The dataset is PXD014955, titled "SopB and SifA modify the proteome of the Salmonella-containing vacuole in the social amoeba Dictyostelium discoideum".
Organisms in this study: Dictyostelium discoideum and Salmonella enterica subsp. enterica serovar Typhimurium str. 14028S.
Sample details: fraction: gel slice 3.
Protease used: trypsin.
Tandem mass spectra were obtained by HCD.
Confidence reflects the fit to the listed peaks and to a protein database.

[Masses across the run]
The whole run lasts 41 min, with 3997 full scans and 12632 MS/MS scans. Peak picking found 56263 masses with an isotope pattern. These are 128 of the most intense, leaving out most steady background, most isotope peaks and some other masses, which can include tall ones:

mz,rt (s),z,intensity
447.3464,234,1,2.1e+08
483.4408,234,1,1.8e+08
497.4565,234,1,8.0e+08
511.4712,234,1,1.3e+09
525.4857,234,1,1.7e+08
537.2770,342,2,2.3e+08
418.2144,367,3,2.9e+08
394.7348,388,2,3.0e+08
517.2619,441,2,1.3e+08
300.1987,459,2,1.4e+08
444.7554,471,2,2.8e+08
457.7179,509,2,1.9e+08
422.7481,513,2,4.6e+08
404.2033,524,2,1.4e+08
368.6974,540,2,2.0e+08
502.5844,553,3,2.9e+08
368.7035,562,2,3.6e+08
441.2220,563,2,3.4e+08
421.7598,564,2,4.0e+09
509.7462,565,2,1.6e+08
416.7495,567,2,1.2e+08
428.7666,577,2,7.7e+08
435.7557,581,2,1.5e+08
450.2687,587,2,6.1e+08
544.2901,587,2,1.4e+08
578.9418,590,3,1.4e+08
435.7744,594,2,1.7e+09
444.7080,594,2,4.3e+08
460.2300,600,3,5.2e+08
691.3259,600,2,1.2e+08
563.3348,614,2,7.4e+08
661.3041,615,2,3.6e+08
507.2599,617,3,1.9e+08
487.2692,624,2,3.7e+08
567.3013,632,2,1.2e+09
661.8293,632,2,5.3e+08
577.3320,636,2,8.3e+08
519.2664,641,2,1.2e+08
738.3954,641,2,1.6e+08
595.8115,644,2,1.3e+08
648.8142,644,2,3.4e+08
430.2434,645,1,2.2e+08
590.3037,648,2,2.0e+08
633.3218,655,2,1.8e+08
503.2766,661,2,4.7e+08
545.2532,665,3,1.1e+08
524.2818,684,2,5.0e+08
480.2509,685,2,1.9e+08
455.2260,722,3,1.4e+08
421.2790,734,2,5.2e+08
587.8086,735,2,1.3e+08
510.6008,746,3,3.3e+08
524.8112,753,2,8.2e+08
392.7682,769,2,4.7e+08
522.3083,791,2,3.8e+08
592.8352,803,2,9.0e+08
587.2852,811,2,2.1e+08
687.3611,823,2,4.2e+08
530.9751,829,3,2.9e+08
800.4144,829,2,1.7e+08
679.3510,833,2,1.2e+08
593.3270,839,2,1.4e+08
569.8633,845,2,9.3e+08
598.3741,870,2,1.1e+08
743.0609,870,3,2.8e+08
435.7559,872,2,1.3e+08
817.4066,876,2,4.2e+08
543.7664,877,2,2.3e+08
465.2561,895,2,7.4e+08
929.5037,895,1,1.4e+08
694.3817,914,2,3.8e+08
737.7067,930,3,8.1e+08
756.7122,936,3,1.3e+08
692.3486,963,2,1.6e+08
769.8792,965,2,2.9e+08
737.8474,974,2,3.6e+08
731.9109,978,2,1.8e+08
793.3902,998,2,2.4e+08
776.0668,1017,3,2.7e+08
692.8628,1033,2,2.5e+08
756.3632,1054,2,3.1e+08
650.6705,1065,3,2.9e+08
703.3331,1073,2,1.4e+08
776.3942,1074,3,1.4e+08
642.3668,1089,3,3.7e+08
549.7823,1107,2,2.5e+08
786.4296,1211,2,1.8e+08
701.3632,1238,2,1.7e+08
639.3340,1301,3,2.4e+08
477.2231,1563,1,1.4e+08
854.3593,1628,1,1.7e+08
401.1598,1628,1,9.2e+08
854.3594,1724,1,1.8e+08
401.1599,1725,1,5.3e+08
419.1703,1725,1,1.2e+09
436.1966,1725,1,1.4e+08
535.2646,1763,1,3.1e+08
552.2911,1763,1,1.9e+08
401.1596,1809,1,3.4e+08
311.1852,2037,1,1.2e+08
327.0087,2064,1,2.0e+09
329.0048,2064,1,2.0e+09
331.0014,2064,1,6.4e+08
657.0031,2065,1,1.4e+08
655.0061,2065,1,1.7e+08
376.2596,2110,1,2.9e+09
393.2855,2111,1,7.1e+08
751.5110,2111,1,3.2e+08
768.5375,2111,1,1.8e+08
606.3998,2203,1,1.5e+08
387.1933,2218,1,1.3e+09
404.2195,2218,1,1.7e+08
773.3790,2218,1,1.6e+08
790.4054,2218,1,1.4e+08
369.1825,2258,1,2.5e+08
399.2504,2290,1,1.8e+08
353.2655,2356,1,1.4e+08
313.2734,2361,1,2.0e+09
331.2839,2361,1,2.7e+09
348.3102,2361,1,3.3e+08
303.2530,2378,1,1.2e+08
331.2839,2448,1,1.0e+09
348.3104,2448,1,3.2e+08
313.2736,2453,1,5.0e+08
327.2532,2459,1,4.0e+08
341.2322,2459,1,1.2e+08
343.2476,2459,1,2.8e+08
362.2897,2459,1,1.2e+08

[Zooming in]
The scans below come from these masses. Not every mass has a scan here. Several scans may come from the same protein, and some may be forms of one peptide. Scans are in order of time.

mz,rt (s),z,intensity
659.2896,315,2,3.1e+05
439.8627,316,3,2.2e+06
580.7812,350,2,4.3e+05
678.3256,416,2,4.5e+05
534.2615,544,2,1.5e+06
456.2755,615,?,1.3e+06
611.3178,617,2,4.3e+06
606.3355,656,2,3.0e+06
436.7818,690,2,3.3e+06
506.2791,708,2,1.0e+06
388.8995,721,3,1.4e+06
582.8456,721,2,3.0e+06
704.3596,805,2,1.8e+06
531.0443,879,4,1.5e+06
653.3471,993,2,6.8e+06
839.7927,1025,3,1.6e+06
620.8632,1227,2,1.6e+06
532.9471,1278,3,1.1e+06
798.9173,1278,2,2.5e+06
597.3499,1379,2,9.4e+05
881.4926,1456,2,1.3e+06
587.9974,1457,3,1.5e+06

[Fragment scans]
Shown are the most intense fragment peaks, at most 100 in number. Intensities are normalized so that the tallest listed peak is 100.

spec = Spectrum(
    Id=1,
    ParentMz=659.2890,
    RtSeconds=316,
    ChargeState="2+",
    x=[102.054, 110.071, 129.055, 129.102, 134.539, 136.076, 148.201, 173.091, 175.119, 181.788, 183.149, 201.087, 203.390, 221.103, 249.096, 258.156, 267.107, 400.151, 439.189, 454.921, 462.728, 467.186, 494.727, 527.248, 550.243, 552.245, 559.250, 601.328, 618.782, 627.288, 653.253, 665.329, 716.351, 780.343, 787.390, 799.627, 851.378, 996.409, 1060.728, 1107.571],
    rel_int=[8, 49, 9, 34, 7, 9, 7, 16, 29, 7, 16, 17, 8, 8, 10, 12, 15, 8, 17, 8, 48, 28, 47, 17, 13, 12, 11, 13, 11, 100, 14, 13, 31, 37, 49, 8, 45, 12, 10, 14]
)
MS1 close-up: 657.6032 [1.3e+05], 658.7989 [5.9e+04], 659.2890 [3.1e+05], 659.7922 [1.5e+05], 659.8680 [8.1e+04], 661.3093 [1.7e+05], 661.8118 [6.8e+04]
Annotation:
175.119 → y1
552.245 → y4
665.329 → y5
780.343 → y6
851.378 → y7
494.727 → y8++
559.250 → y9++
201.087 → b2
467.186 → b4
653.253 → b6
996.409 → b9
258.156 → y2-CH4SO
601.328 → y5-CH4SO
716.351 → y6-CH4SO
787.390 → y7-CH4SO
462.728 → y8-CH4SO++
527.248 → y9-CH4SO++
550.243 → y9-H2O++
173.091 → a2
627.288 → prec-CH4SO++
249.096 → int(EH-H2O)
267.107 → int(EH)
102.054 → E immonium
110.071 → H immonium
Call: AEEHADLTEM[+15.9949]R
Conf.: 99%
From: Nck-associated protein 1 homolog (napA, Q869Q3)

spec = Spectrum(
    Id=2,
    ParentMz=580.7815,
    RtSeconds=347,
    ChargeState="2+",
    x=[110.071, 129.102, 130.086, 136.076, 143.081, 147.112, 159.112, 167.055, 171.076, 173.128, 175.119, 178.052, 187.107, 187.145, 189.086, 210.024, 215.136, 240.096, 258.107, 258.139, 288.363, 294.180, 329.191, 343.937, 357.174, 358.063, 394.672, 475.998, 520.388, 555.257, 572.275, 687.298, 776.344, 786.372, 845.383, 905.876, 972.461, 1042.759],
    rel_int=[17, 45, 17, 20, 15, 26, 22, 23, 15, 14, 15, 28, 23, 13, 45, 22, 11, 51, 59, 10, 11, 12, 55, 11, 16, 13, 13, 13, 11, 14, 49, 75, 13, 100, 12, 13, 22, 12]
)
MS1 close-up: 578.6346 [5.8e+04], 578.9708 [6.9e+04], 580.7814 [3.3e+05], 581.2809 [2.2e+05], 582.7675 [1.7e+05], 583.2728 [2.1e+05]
Annotation:
175.119 → y1
329.191 → y3
572.275 → y5
687.298 → y6
786.372 → y7
972.461 → y9
189.086 → b2
555.257 → y5-NH3
171.076 → b2-H2O
258.107 → b3-H2O
357.174 → b4-H2O
159.112 → int(SV-CO)
187.107 → int(SV)
Call: STSVVDNEPGR
Conf.: 99%
From: Translation initiation factor IF-2, chloroplastic (DDB_G0275751, Q553N4)

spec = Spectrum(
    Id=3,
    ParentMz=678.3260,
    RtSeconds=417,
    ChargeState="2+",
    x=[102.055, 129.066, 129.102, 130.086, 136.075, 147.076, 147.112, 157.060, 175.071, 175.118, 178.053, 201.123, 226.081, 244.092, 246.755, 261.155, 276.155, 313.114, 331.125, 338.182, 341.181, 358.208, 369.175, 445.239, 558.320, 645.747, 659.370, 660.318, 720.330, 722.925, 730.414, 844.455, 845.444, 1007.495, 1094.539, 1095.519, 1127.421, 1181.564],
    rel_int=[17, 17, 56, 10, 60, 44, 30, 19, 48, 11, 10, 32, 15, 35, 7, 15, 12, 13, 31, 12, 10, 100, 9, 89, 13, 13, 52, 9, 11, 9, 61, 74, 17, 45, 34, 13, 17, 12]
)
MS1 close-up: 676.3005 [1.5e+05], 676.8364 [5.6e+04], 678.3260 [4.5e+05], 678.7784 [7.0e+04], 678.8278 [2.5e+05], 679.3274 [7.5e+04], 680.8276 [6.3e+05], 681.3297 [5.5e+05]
Annotation:
147.112 → y1
261.155 → y2
358.208 → y3
445.239 → y4
558.320 → y5
659.370 → y6
730.414 → y7
844.455 → y8
1094.539 → y10
1181.564 → y11
175.071 → b2
129.102 → y1-H2O
130.086 → y1-NH3
341.181 → y3-NH3
157.060 → b2-H2O
244.092 → b3-H2O
331.125 → b4-H2O
147.076 → a2
201.123 → int(LS)
136.075 → Y immonium
Call: SSSSYNATLSPNK
Conf.: 99%
From: RhoGEF domain-containing protein (gxcD, Q55G27)

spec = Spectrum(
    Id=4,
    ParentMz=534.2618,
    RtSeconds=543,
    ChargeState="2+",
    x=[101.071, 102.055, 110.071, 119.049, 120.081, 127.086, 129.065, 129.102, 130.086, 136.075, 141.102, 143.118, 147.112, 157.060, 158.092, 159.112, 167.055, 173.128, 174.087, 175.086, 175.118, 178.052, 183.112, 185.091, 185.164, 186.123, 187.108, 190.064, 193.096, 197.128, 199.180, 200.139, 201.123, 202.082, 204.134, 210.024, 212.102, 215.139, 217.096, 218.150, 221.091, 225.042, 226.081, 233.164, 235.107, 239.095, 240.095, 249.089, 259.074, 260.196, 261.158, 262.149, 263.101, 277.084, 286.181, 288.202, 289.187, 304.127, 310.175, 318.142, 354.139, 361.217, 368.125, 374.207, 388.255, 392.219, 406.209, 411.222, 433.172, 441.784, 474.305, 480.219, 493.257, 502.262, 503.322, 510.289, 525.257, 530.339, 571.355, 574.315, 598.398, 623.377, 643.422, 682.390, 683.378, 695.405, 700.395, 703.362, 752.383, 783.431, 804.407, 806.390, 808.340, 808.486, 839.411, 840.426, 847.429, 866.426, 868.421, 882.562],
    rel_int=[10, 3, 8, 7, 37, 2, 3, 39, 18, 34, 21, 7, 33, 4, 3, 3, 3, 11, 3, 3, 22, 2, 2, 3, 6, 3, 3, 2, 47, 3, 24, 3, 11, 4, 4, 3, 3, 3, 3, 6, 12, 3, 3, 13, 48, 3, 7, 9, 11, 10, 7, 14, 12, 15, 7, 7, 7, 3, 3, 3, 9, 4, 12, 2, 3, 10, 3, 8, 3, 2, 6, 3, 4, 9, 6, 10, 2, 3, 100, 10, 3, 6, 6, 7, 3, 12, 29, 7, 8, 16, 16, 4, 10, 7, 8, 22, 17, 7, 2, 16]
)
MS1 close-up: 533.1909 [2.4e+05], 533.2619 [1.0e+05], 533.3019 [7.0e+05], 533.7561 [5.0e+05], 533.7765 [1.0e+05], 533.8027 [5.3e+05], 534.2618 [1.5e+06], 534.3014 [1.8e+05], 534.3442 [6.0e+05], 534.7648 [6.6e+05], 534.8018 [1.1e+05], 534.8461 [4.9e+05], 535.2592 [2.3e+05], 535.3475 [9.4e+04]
Annotation:
175.118 → y1
262.149 → y2
361.217 → y3
474.305 → y4
571.355 → y5
286.181 → y5++
700.395 → y6
847.429 → y7
221.091 → b2
368.125 → b3
158.092 → y1-NH3
682.390 → y6-H2O
783.431 → y7-CH4SO
304.127 → b3-CH4SO
433.172 → b4-CH4SO
193.096 → a2
502.262 → prec-CH4SO++
525.257 → prec-H2O++
102.055 → E immonium
136.075 → Y immonium
Call: GYM[+15.9949]EPLVSR
Conf.: 99%
From: RhoGEF domain-containing protein (gxcD, Q55G27)

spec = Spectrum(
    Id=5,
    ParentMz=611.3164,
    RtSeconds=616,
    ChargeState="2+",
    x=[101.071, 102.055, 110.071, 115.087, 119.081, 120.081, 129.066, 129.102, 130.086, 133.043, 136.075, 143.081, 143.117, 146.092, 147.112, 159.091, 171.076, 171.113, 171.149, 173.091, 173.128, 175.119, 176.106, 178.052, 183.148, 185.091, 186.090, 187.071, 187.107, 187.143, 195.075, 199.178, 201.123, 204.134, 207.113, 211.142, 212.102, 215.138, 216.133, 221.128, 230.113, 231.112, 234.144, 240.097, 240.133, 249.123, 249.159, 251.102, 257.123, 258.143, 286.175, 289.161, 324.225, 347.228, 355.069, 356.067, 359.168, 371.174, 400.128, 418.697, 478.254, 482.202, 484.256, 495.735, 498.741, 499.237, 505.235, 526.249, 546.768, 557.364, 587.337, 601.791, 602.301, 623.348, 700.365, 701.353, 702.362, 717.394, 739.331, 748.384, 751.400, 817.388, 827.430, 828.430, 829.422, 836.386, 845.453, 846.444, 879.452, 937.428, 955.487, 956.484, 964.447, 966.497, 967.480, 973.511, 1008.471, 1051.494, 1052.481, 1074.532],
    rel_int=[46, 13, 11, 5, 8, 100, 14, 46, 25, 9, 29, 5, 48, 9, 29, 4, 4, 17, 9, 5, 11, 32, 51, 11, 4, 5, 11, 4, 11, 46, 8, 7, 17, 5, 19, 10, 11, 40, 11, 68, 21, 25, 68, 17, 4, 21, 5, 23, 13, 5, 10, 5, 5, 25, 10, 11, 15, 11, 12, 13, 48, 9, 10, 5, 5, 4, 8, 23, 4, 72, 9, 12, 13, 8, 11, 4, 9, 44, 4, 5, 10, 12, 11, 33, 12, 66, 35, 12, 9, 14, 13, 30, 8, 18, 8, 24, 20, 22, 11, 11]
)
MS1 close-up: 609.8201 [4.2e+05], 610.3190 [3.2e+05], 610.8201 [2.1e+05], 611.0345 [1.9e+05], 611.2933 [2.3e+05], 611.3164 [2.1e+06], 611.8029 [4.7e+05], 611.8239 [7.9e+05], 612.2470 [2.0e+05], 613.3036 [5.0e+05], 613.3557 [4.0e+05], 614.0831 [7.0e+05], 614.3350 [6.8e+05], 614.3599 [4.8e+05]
Annotation:
147.112 → y1
234.144 → y2
347.228 → y3
557.364 → y5
717.394 → y6
845.453 → y7
973.511 → y8
249.123 → b2
505.235 → b4
129.102 → y1-H2O
130.086 → y1-NH3
216.133 → y2-H2O
700.365 → y6-NH3
828.430 → y7-NH3
956.484 → y8-NH3
478.254 → y8-H2O++
231.112 → b2-H2O
359.168 → b3-H2O
221.128 → a2
324.225 → int(PLL)
371.174 → int(C[+57.0215]PL)
484.256 → int(C[+57.0215]PLL)
101.071 → Q immonium
120.081 → F immonium
133.043 → C(cam) immonium
Call: FTQQC[+57.0215]PLLSK
Conf.: 99%
From: Nck-associated protein 1 homolog (napA, Q869Q3)

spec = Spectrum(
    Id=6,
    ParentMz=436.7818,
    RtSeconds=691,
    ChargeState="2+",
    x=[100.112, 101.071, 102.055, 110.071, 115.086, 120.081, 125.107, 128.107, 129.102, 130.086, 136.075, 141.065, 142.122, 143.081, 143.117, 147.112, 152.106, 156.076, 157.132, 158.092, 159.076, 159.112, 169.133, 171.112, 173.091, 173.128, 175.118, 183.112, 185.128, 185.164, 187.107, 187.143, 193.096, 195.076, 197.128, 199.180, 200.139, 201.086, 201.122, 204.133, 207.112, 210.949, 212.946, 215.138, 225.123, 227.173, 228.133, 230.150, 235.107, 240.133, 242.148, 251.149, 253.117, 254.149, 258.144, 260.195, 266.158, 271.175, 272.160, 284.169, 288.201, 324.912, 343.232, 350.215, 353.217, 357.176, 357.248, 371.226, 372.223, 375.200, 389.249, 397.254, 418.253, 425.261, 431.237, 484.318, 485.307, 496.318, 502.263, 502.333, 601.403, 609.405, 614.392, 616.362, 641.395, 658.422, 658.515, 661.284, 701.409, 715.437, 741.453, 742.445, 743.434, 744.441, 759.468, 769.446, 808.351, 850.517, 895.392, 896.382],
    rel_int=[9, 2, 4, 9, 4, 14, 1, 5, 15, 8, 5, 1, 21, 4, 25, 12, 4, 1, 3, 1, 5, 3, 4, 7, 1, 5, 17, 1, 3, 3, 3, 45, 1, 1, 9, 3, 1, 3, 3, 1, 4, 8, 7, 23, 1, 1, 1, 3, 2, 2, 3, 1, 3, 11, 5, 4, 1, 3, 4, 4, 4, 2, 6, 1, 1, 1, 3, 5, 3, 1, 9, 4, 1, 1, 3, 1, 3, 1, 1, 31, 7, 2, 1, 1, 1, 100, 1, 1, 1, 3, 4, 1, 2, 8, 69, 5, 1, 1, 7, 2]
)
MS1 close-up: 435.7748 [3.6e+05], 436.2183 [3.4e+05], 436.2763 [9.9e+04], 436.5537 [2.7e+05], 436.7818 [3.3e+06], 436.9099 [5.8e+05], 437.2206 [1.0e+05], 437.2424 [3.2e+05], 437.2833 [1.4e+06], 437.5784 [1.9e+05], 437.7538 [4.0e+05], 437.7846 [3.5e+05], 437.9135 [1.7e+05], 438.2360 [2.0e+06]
Annotation:
175.118 → y1
288.201 → y2
389.249 → y3
502.333 → y4
601.403 → y5
658.422 → y6
759.468 → y7
215.138 → b2
272.160 → b3
371.226 → b4
158.092 → y1-NH3
271.175 → y2-NH3
372.223 → y3-NH3
485.307 → y4-NH3
641.395 → y6-NH3
741.453 → y7-H2O
742.445 → y7-NH3
197.128 → b2-H2O
254.149 → b3-H2O
353.217 → b4-H2O
187.143 → a2
343.232 → a4
141.065 → int(TG-H2O)
159.076 → int(TG)
240.133 → int(TGV-H2O)
258.144 → int(TGV)
Call: ITGVLTLR
Conf.: 99%
From: RhoGEF domain-containing protein (gxcD, Q55G27)

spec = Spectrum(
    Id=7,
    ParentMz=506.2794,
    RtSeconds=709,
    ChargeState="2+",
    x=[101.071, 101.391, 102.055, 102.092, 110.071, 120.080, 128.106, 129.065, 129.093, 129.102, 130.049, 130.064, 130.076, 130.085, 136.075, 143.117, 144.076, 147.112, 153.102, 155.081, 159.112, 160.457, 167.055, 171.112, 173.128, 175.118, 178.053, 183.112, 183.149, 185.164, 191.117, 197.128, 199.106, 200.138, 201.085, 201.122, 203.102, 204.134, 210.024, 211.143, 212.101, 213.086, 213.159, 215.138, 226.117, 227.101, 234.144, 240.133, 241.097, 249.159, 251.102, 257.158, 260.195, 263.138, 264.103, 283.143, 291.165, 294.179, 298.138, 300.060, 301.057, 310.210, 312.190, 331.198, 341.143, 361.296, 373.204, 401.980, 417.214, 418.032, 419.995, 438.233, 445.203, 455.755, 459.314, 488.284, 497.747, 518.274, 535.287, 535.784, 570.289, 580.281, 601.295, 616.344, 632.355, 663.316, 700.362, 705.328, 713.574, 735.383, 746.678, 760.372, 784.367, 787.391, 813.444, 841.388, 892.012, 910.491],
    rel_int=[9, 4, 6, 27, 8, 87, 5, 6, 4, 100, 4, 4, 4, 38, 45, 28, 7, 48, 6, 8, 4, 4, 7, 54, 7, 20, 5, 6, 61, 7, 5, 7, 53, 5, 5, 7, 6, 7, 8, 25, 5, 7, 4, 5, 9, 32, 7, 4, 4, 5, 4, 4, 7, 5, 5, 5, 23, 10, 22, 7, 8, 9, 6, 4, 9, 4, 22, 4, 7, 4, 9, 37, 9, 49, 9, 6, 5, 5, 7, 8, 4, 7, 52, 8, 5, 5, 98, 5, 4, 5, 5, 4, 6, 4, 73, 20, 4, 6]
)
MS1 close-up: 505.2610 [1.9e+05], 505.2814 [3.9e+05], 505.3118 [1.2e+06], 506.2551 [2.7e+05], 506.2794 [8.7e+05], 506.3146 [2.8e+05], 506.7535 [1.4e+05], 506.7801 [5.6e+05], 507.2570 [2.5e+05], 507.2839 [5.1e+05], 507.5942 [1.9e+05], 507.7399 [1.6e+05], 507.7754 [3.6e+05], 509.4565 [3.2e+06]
Annotation:
147.112 → y1
234.144 → y2
291.165 → y3
438.233 → y4
601.295 → y5
700.362 → y6
813.444 → y7
910.491 → y8
455.755 → y8++
199.106 → b2
312.190 → b3
129.102 → y1-H2O
130.085 → y1-NH3
294.179 → b3-H2O
171.112 → a2
183.149 → int(PI-CO)
185.164 → int(IV-CO)
211.143 → int(PI)
213.159 → int(IV)
263.138 → int(VY)
310.210 → int(PIV)
120.080 → F immonium
136.075 → Y immonium
Call: TPIVYFGSK
Conf.: 99%
From: Translation initiation factor IF-2, chloroplastic (DDB_G0275751, Q553N4)

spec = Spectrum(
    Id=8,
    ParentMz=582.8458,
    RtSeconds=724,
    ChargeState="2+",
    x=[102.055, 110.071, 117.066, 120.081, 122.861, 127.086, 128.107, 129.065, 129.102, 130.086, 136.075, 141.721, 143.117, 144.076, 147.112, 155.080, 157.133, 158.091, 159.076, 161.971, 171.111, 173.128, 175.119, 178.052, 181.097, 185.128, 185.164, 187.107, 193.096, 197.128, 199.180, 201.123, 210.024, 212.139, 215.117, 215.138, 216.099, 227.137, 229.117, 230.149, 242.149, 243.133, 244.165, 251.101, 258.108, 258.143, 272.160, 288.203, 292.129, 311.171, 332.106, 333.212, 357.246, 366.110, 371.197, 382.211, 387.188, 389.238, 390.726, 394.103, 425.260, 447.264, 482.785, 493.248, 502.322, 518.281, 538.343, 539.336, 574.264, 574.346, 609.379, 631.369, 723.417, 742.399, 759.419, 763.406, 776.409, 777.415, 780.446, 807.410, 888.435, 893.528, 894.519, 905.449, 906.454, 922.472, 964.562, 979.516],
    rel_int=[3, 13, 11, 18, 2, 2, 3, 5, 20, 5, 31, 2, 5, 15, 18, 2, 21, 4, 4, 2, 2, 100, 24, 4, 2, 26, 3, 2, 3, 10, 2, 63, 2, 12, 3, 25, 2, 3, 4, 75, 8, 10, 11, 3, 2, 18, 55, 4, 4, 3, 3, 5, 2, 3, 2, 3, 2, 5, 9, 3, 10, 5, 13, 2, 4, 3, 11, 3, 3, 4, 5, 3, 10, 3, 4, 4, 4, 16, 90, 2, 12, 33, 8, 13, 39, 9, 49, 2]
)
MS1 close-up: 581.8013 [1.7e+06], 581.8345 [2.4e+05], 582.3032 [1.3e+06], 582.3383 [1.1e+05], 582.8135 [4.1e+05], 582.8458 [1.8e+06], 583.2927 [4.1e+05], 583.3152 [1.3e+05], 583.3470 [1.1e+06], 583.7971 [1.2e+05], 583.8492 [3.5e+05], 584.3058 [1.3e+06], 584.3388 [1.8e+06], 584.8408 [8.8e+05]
Annotation:
175.119 → y1
288.203 → y2
425.260 → y3
538.343 → y4
609.379 → y5
723.417 → y6
780.446 → y7
390.726 → y7++
893.528 → y8
447.264 → y8++
964.562 → y9
482.785 → y9++
201.123 → b2
272.160 → b3
158.091 → y1-NH3
382.211 → y7-NH3++
173.128 → a2
244.165 → a3
143.117 → int(IG-CO)
157.133 → int(IA-CO)
171.111 → int(IG)
185.128 → int(IA)
242.149 → int(AIG)
110.071 → H immonium
Call: SIAIGNALHLR
Conf.: 99%
From: Nck-associated protein 1 homolog (napA, Q869Q3)

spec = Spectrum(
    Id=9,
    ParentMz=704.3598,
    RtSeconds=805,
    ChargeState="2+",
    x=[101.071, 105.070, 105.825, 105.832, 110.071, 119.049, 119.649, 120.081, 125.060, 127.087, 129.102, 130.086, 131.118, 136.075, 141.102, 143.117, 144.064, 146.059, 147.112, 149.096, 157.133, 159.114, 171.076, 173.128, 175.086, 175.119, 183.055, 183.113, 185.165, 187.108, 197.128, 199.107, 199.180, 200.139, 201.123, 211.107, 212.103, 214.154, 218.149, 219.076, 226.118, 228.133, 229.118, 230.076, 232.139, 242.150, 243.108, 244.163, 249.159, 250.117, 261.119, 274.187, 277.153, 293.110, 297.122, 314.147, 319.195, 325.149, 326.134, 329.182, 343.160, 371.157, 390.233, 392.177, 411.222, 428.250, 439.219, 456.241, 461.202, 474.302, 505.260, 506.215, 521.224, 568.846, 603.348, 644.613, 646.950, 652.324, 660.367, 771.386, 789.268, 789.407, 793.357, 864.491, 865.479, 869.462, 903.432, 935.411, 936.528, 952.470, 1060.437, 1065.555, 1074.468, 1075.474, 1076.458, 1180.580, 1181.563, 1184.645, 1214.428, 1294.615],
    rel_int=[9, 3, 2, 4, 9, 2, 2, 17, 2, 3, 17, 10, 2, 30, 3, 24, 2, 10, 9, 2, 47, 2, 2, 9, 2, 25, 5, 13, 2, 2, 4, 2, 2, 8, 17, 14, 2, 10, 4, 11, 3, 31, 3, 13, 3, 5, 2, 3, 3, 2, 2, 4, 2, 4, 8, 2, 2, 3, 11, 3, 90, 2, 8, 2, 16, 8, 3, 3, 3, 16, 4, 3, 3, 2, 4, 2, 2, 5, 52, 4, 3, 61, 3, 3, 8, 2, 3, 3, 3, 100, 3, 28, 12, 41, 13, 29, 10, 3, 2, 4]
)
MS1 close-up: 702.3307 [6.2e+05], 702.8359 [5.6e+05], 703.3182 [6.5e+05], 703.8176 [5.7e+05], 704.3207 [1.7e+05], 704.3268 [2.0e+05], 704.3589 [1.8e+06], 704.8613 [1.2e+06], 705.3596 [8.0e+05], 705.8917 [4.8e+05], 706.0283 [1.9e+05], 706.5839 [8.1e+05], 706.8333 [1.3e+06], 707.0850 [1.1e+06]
Annotation:
175.119 → y1
274.187 → y2
474.302 → y4
603.348 → y5
660.367 → y6
789.407 → y7
952.470 → y8
1065.555 → y9
1180.580 → y10
1294.615 → y11
228.133 → b2
343.160 → b3
456.241 → b4
771.386 → y7-H2O
211.107 → b2-NH3
325.149 → b3-H2O
326.134 → b3-NH3
439.219 → b4-NH3
200.139 → a2
428.250 → a4
173.128 → int(SI-CO)
183.113 → int(SI-H2O)
201.123 → int(SI)
229.118 → int(DL)
230.076 → int(ND)
249.159 → int(LY-CO)
277.153 → int(LY)
293.110 → int(YE)
392.177 → int(DLY)
521.224 → int(DLYE)
136.075 → Y immonium
Call: LNDLYEGESIVR
Conf.: 99%
From: RhoGEF domain-containing protein (gxcD, Q55G27)

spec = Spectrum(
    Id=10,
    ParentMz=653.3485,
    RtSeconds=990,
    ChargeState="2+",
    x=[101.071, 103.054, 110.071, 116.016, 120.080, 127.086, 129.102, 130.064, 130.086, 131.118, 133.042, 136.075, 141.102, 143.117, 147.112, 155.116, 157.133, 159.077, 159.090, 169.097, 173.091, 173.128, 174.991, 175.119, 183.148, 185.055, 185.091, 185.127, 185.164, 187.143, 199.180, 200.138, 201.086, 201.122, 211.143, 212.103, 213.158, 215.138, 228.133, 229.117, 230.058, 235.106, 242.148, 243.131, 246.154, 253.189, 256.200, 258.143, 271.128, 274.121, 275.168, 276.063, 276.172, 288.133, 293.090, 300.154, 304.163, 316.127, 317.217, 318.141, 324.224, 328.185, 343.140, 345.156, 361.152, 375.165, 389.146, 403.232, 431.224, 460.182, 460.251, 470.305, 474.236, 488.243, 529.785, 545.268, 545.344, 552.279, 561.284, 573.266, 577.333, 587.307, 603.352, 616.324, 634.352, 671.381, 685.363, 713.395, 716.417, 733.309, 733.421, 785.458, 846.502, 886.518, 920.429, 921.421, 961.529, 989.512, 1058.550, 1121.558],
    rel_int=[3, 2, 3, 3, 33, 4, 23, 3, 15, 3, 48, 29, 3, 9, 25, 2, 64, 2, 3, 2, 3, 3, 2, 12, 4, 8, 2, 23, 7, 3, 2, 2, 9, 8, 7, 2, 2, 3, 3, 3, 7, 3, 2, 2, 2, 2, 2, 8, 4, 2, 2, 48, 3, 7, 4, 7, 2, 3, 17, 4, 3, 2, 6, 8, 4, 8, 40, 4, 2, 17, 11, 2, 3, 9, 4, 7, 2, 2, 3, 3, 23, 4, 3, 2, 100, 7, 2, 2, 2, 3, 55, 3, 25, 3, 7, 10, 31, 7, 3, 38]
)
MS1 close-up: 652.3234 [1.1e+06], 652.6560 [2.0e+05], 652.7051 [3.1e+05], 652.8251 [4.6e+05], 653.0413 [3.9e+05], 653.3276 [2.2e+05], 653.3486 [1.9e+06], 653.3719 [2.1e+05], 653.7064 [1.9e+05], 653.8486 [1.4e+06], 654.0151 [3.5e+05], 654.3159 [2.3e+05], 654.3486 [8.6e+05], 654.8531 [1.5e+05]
Annotation:
147.112 → y1
317.217 → y3
577.333 → y5
634.352 → y6
733.421 → y7
846.502 → y8
961.529 → y9
1121.558 → y10
561.284 → y10++
185.127 → b2
345.156 → b3
460.182 → b4
573.266 → b5
129.102 → y1-H2O
130.086 → y1-NH3
552.279 → y10-H2O++
157.133 → a2
545.268 → a5
185.164 → int(LV-CO)
201.122 → int(DL-CO)
213.158 → int(LV)
229.117 → int(DL)
274.121 → int(LC[+57.0215])
276.063 → int(C[+57.0215]D)
318.141 → int(GPY)
328.185 → int(DLV)
375.165 → int(GPYG)
389.146 → int(LC[+57.0215]D)
431.224 → int(PYGI)
133.042 → C(cam) immonium
136.075 → Y immonium
Call: ALC[+57.0215]DLVGPYGIK
Conf.: 99%
From: Nck-associated protein 1 homolog (napA, Q869Q3)

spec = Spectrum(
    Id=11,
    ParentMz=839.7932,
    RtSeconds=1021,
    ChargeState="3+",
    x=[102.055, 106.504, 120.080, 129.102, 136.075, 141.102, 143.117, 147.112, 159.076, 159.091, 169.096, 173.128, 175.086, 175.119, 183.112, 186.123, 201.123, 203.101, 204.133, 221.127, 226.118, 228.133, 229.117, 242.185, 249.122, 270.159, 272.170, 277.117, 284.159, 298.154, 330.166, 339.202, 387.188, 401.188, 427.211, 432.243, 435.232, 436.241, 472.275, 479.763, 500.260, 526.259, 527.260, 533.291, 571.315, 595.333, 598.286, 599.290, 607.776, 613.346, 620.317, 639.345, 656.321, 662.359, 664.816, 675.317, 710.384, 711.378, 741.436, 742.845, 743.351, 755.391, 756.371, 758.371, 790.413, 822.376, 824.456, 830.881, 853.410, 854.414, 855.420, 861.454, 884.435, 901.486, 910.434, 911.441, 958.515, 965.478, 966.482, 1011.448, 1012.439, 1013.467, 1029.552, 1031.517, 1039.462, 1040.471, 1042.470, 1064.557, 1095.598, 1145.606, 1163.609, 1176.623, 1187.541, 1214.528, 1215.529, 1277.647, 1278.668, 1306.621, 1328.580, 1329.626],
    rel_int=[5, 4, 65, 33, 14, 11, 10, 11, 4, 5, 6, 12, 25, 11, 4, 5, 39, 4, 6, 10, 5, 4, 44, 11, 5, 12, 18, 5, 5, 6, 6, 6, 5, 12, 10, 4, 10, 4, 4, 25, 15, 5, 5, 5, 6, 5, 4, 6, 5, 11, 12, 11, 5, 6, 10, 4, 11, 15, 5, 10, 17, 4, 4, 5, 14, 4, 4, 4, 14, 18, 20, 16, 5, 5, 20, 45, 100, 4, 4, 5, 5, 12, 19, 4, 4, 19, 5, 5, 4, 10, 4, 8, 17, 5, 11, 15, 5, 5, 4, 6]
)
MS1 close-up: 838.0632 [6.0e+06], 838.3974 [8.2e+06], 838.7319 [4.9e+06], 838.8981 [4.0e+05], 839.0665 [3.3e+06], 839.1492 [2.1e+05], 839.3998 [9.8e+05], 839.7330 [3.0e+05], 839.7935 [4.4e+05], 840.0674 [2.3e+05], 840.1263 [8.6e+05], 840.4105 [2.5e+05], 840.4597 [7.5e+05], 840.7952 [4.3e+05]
Annotation:
147.112 → y1
432.243 → y3
533.291 → y4
620.317 → y5
861.454 → y8
958.515 → y9
479.763 → y9++
1029.552 → y10
1176.623 → y11
639.345 → y12++
229.117 → b2
330.166 → b3
387.188 → b4
613.346 → b6
741.436 → b7
571.315 → b11++
129.102 → y1-H2O
662.359 → b13-H2O++
201.123 → a2
226.118 → int(PAG)
339.202 → int(PAGL)
102.055 → E immonium
120.080 → F immonium
Call: VETGIIKPGM[+15.9949]VVTFAPAGLSTE[+57.0215]VK
Conf.: 70%
From: Elongation factor 1-alpha (eef1a1, P0CT31), if the peptide is right

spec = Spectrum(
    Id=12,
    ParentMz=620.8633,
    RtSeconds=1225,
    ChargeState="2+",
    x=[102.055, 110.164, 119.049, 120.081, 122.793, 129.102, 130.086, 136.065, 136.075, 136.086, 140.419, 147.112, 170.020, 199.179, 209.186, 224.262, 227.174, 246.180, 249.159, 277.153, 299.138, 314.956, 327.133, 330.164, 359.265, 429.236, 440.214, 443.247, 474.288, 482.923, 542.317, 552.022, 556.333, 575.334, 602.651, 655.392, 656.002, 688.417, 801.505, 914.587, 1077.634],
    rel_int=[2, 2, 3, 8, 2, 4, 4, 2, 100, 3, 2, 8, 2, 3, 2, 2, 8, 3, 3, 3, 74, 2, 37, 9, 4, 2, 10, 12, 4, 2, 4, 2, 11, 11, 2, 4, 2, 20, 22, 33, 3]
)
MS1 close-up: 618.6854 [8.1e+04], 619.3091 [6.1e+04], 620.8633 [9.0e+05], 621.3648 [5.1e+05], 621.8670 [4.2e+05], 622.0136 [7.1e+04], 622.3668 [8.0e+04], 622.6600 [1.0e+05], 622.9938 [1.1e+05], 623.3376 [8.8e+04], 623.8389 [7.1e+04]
Annotation:
147.112 → y1
246.180 → y2
359.265 → y3
474.288 → y4
575.334 → y5
688.417 → y6
801.505 → y7
914.587 → y8
1077.634 → y9
327.133 → b2
440.214 → b3
129.102 → y1-H2O
130.086 → y1-NH3
299.138 → a2
199.179 → int(LL-CO)
227.174 → int(LL)
249.159 → int(YL-CO)
277.153 → int(YL)
330.164 → int(LTD)
429.236 → int(TDLV)
443.247 → int(LLTD)
136.075 → Y immonium
Call: YYLLLTDLVK
Conf.: 99%
From: RhoGEF domain-containing protein (gxcD, Q55G27)

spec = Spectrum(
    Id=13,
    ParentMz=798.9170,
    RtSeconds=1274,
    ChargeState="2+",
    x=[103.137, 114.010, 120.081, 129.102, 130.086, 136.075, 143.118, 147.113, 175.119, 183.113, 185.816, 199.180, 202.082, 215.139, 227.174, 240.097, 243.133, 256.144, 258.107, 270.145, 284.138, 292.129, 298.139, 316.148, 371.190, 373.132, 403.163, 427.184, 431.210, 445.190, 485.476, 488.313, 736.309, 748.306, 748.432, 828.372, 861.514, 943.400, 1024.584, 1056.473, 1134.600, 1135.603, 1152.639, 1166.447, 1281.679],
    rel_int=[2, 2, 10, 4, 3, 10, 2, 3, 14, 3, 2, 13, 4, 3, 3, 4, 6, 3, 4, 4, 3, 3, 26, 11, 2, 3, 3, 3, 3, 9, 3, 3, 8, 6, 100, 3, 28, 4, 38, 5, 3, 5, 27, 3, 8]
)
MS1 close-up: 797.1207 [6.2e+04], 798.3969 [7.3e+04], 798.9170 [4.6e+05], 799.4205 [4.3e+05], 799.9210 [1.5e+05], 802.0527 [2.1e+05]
Annotation:
175.119 → y1
488.313 → y4
748.432 → y6
861.514 → y7
1024.584 → y8
1152.639 → y9
1281.679 → y10
316.148 → b3
445.190 → b4
736.309 → b6
1135.603 → y9-NH3
298.139 → b3-H2O
427.184 → b4-H2O
199.180 → int(LI-CO)
215.139 → int(LE-CO)
227.174 → int(LI)
240.097 → int(EQ-H2O)
243.133 → int(LE)
258.107 → int(EQ)
292.129 → int(QY)
371.190 → int(LEQ)
136.075 → Y immonium
Call: DSLEQYIPYSLIR
Conf.: 99%
From: Nck-associated protein 1 homolog (napA, Q869Q3)

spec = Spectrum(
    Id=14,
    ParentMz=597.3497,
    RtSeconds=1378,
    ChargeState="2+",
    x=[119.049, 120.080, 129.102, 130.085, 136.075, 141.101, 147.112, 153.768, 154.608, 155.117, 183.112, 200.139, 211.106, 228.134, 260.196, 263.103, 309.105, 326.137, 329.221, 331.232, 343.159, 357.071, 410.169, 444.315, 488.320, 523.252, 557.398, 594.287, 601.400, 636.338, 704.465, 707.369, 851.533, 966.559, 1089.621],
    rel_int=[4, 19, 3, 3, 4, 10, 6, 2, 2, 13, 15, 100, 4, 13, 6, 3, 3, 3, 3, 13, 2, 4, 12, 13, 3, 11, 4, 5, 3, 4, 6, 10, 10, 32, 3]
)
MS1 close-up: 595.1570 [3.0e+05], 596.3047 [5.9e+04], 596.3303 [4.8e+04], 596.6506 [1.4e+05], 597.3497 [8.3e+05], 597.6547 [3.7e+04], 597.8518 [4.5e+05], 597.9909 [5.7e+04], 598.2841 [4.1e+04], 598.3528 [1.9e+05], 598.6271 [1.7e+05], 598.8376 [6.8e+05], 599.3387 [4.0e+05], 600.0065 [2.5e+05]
Annotation:
147.112 → y1
260.196 → y2
331.232 → y3
444.315 → y4
557.398 → y5
704.465 → y6
851.533 → y7
966.559 → y8
228.134 → b2
343.159 → b3
129.102 → y1-H2O
130.085 → y1-NH3
211.106 → b2-NH3
326.137 → b3-NH3
200.139 → a2
263.103 → int(DF)
410.169 → int(DFF)
523.252 → int(IDFF)
120.080 → F immonium
Call: NIDFFLLALK
Conf.: 99%
From: RhoGEF domain-containing protein (gxcD, Q55G27)

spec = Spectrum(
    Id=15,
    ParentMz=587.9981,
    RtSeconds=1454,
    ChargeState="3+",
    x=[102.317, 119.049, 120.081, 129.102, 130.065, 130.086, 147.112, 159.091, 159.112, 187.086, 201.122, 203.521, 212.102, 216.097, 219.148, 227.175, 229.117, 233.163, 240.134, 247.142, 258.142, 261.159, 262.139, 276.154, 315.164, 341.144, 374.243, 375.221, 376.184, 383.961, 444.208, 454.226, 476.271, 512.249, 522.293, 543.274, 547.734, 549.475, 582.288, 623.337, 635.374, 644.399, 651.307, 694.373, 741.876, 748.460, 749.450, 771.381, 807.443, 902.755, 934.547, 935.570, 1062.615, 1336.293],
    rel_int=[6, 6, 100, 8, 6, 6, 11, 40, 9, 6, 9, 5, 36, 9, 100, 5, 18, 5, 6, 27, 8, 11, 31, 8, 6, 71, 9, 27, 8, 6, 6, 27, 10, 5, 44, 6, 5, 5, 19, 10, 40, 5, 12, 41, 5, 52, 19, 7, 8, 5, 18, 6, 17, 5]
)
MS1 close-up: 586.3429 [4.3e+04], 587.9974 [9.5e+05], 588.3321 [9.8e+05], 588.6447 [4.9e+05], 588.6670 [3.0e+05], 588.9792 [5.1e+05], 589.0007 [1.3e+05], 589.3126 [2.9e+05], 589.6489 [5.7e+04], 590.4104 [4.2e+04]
Annotation:
147.112 → y1
262.139 → y2
375.221 → y3
522.293 → y4
635.374 → y5
748.460 → y6
934.547 → y8
1062.615 → y9
247.142 → b2
129.102 → y1-H2O
130.086 → y1-NH3
219.148 → a2
201.122 → int(LD-CO)
212.102 → int(PN)
216.097 → int(QS)
227.175 → int(II)
229.117 → int(LD)
233.163 → int(IF-CO)
261.159 → int(IF)
315.164 → int(QSV)
341.144 → int(PNE)
374.243 → int(IIF)
376.184 → int(FLD)
454.226 → int(PNEI)
582.288 → int(PNEIQ)
120.081 → F immonium
Call: FVPNEIQSVIIFLDK
Conf.: 99%
From: Nck-associated protein 1 homolog (napA, Q869Q3)

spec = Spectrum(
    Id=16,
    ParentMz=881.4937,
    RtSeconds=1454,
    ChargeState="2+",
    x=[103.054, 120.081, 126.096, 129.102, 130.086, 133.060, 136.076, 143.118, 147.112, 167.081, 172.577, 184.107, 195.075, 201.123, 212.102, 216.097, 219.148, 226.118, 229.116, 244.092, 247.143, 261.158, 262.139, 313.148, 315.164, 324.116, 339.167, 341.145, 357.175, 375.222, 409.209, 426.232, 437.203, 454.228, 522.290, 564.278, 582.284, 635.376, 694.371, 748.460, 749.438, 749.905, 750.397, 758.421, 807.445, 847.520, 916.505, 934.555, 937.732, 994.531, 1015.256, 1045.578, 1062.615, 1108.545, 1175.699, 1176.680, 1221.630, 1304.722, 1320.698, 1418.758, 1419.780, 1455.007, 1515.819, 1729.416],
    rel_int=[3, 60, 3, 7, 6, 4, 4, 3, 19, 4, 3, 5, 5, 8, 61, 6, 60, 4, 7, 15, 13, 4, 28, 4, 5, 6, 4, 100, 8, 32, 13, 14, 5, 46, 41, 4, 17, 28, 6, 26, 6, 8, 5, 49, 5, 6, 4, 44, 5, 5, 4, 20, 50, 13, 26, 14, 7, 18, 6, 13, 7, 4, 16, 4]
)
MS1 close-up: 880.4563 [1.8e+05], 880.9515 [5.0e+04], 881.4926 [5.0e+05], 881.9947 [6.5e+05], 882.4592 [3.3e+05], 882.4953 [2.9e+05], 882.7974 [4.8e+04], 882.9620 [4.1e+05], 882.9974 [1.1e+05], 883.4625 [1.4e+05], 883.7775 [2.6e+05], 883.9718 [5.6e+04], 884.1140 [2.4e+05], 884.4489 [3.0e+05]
The same neutral mass as scan 15, in a different charge state and at about the same time. Shared peaks include scan 15's y1, y2, y3, y4, y5, y6, y8 and y9.
Annotation:
147.112 → y1
262.139 → y2
375.222 → y3
522.290 → y4
635.376 → y5
748.460 → y6
847.520 → y7
934.555 → y8
1062.615 → y9
1175.699 → y10
758.421 → y13++
247.143 → b2
129.102 → y1-H2O
130.086 → y1-NH3
1045.578 → y9-NH3
749.905 → y13-NH3++
219.148 → a2
184.107 → int(PN-CO)
201.123 → int(LD-CO)
212.102 → int(PN)
216.097 → int(QS)
229.116 → int(LD)
244.092 → int(NE)
261.158 → int(IF)
315.164 → int(QSV)
339.167 → int(NEI-H2O)
341.145 → int(PNE)
357.175 → int(NEI)
454.228 → int(PNEI)
582.284 → int(PNEIQ)
120.081 → F immonium
Call: FVPNEIQSVIIFLDK
Conf.: 99%
From: Nck-associated protein 1 homolog (napA, Q869Q3)

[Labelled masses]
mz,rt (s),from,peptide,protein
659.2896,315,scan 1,AEEHADLTEM[+15.9949]R,napA
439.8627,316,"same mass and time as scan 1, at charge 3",AEEHADLTEM[+15.9949]R,napA
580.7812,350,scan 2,STSVVDNEPGR,"Translation initiation factor IF-2, chloroplastic (Q553N4)"
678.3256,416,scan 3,SSSSYNATLSPNK,gxcD
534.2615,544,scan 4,GYM[+15.9949]EPLVSR,gxcD
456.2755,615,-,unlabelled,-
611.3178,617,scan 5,FTQQC[+57.0215]PLLSK,napA
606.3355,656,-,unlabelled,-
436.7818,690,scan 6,ITGVLTLR,gxcD
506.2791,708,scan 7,TPIVYFGSK,"Translation initiation factor IF-2, chloroplastic (Q553N4)"
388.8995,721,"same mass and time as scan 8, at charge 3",SIAIGNALHLR,napA
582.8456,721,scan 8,SIAIGNALHLR,napA
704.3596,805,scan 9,LNDLYEGESIVR,gxcD
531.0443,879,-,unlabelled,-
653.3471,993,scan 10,ALC[+57.0215]DLVGPYGIK,napA
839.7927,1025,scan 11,VETGIIKPGM[+15.9949]VVTFAPAGLSTE[+57.0215]VK (uncertain),"eef1a1, if the peptide is right"
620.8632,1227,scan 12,YYLLLTDLVK,gxcD
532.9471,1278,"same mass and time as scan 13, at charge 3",DSLEQYIPYSLIR,napA
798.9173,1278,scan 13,DSLEQYIPYSLIR,napA
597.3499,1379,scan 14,NIDFFLLALK,gxcD
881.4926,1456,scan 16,FVPNEIQSVIIFLDK,napA
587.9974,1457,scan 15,FVPNEIQSVIIFLDK,napA

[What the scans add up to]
- Scans 1, 5, 8, 10, 13, 15 and 16: 6 peptides of Nck-associated protein 1 homolog (napA, Q869Q3). These scans cover residues 846-868, 927-937 and 1099-1136 of its 1160 residues.
- Scans 2 and 7: 2 peptides of Translation initiation factor IF-2, chloroplastic (DDB_G0275751, Q553N4). These scans cover residues 479-489 and 833-841 of its 994 residues.
- Scans 3, 4, 6, 9, 12 and 14: 6 peptides of RhoGEF domain-containing protein (gxcD, Q55G27). These scans cover residues 95-104, 116-127, 268-276, 389-398, 726-738 and 844-851 of its 1063 residues.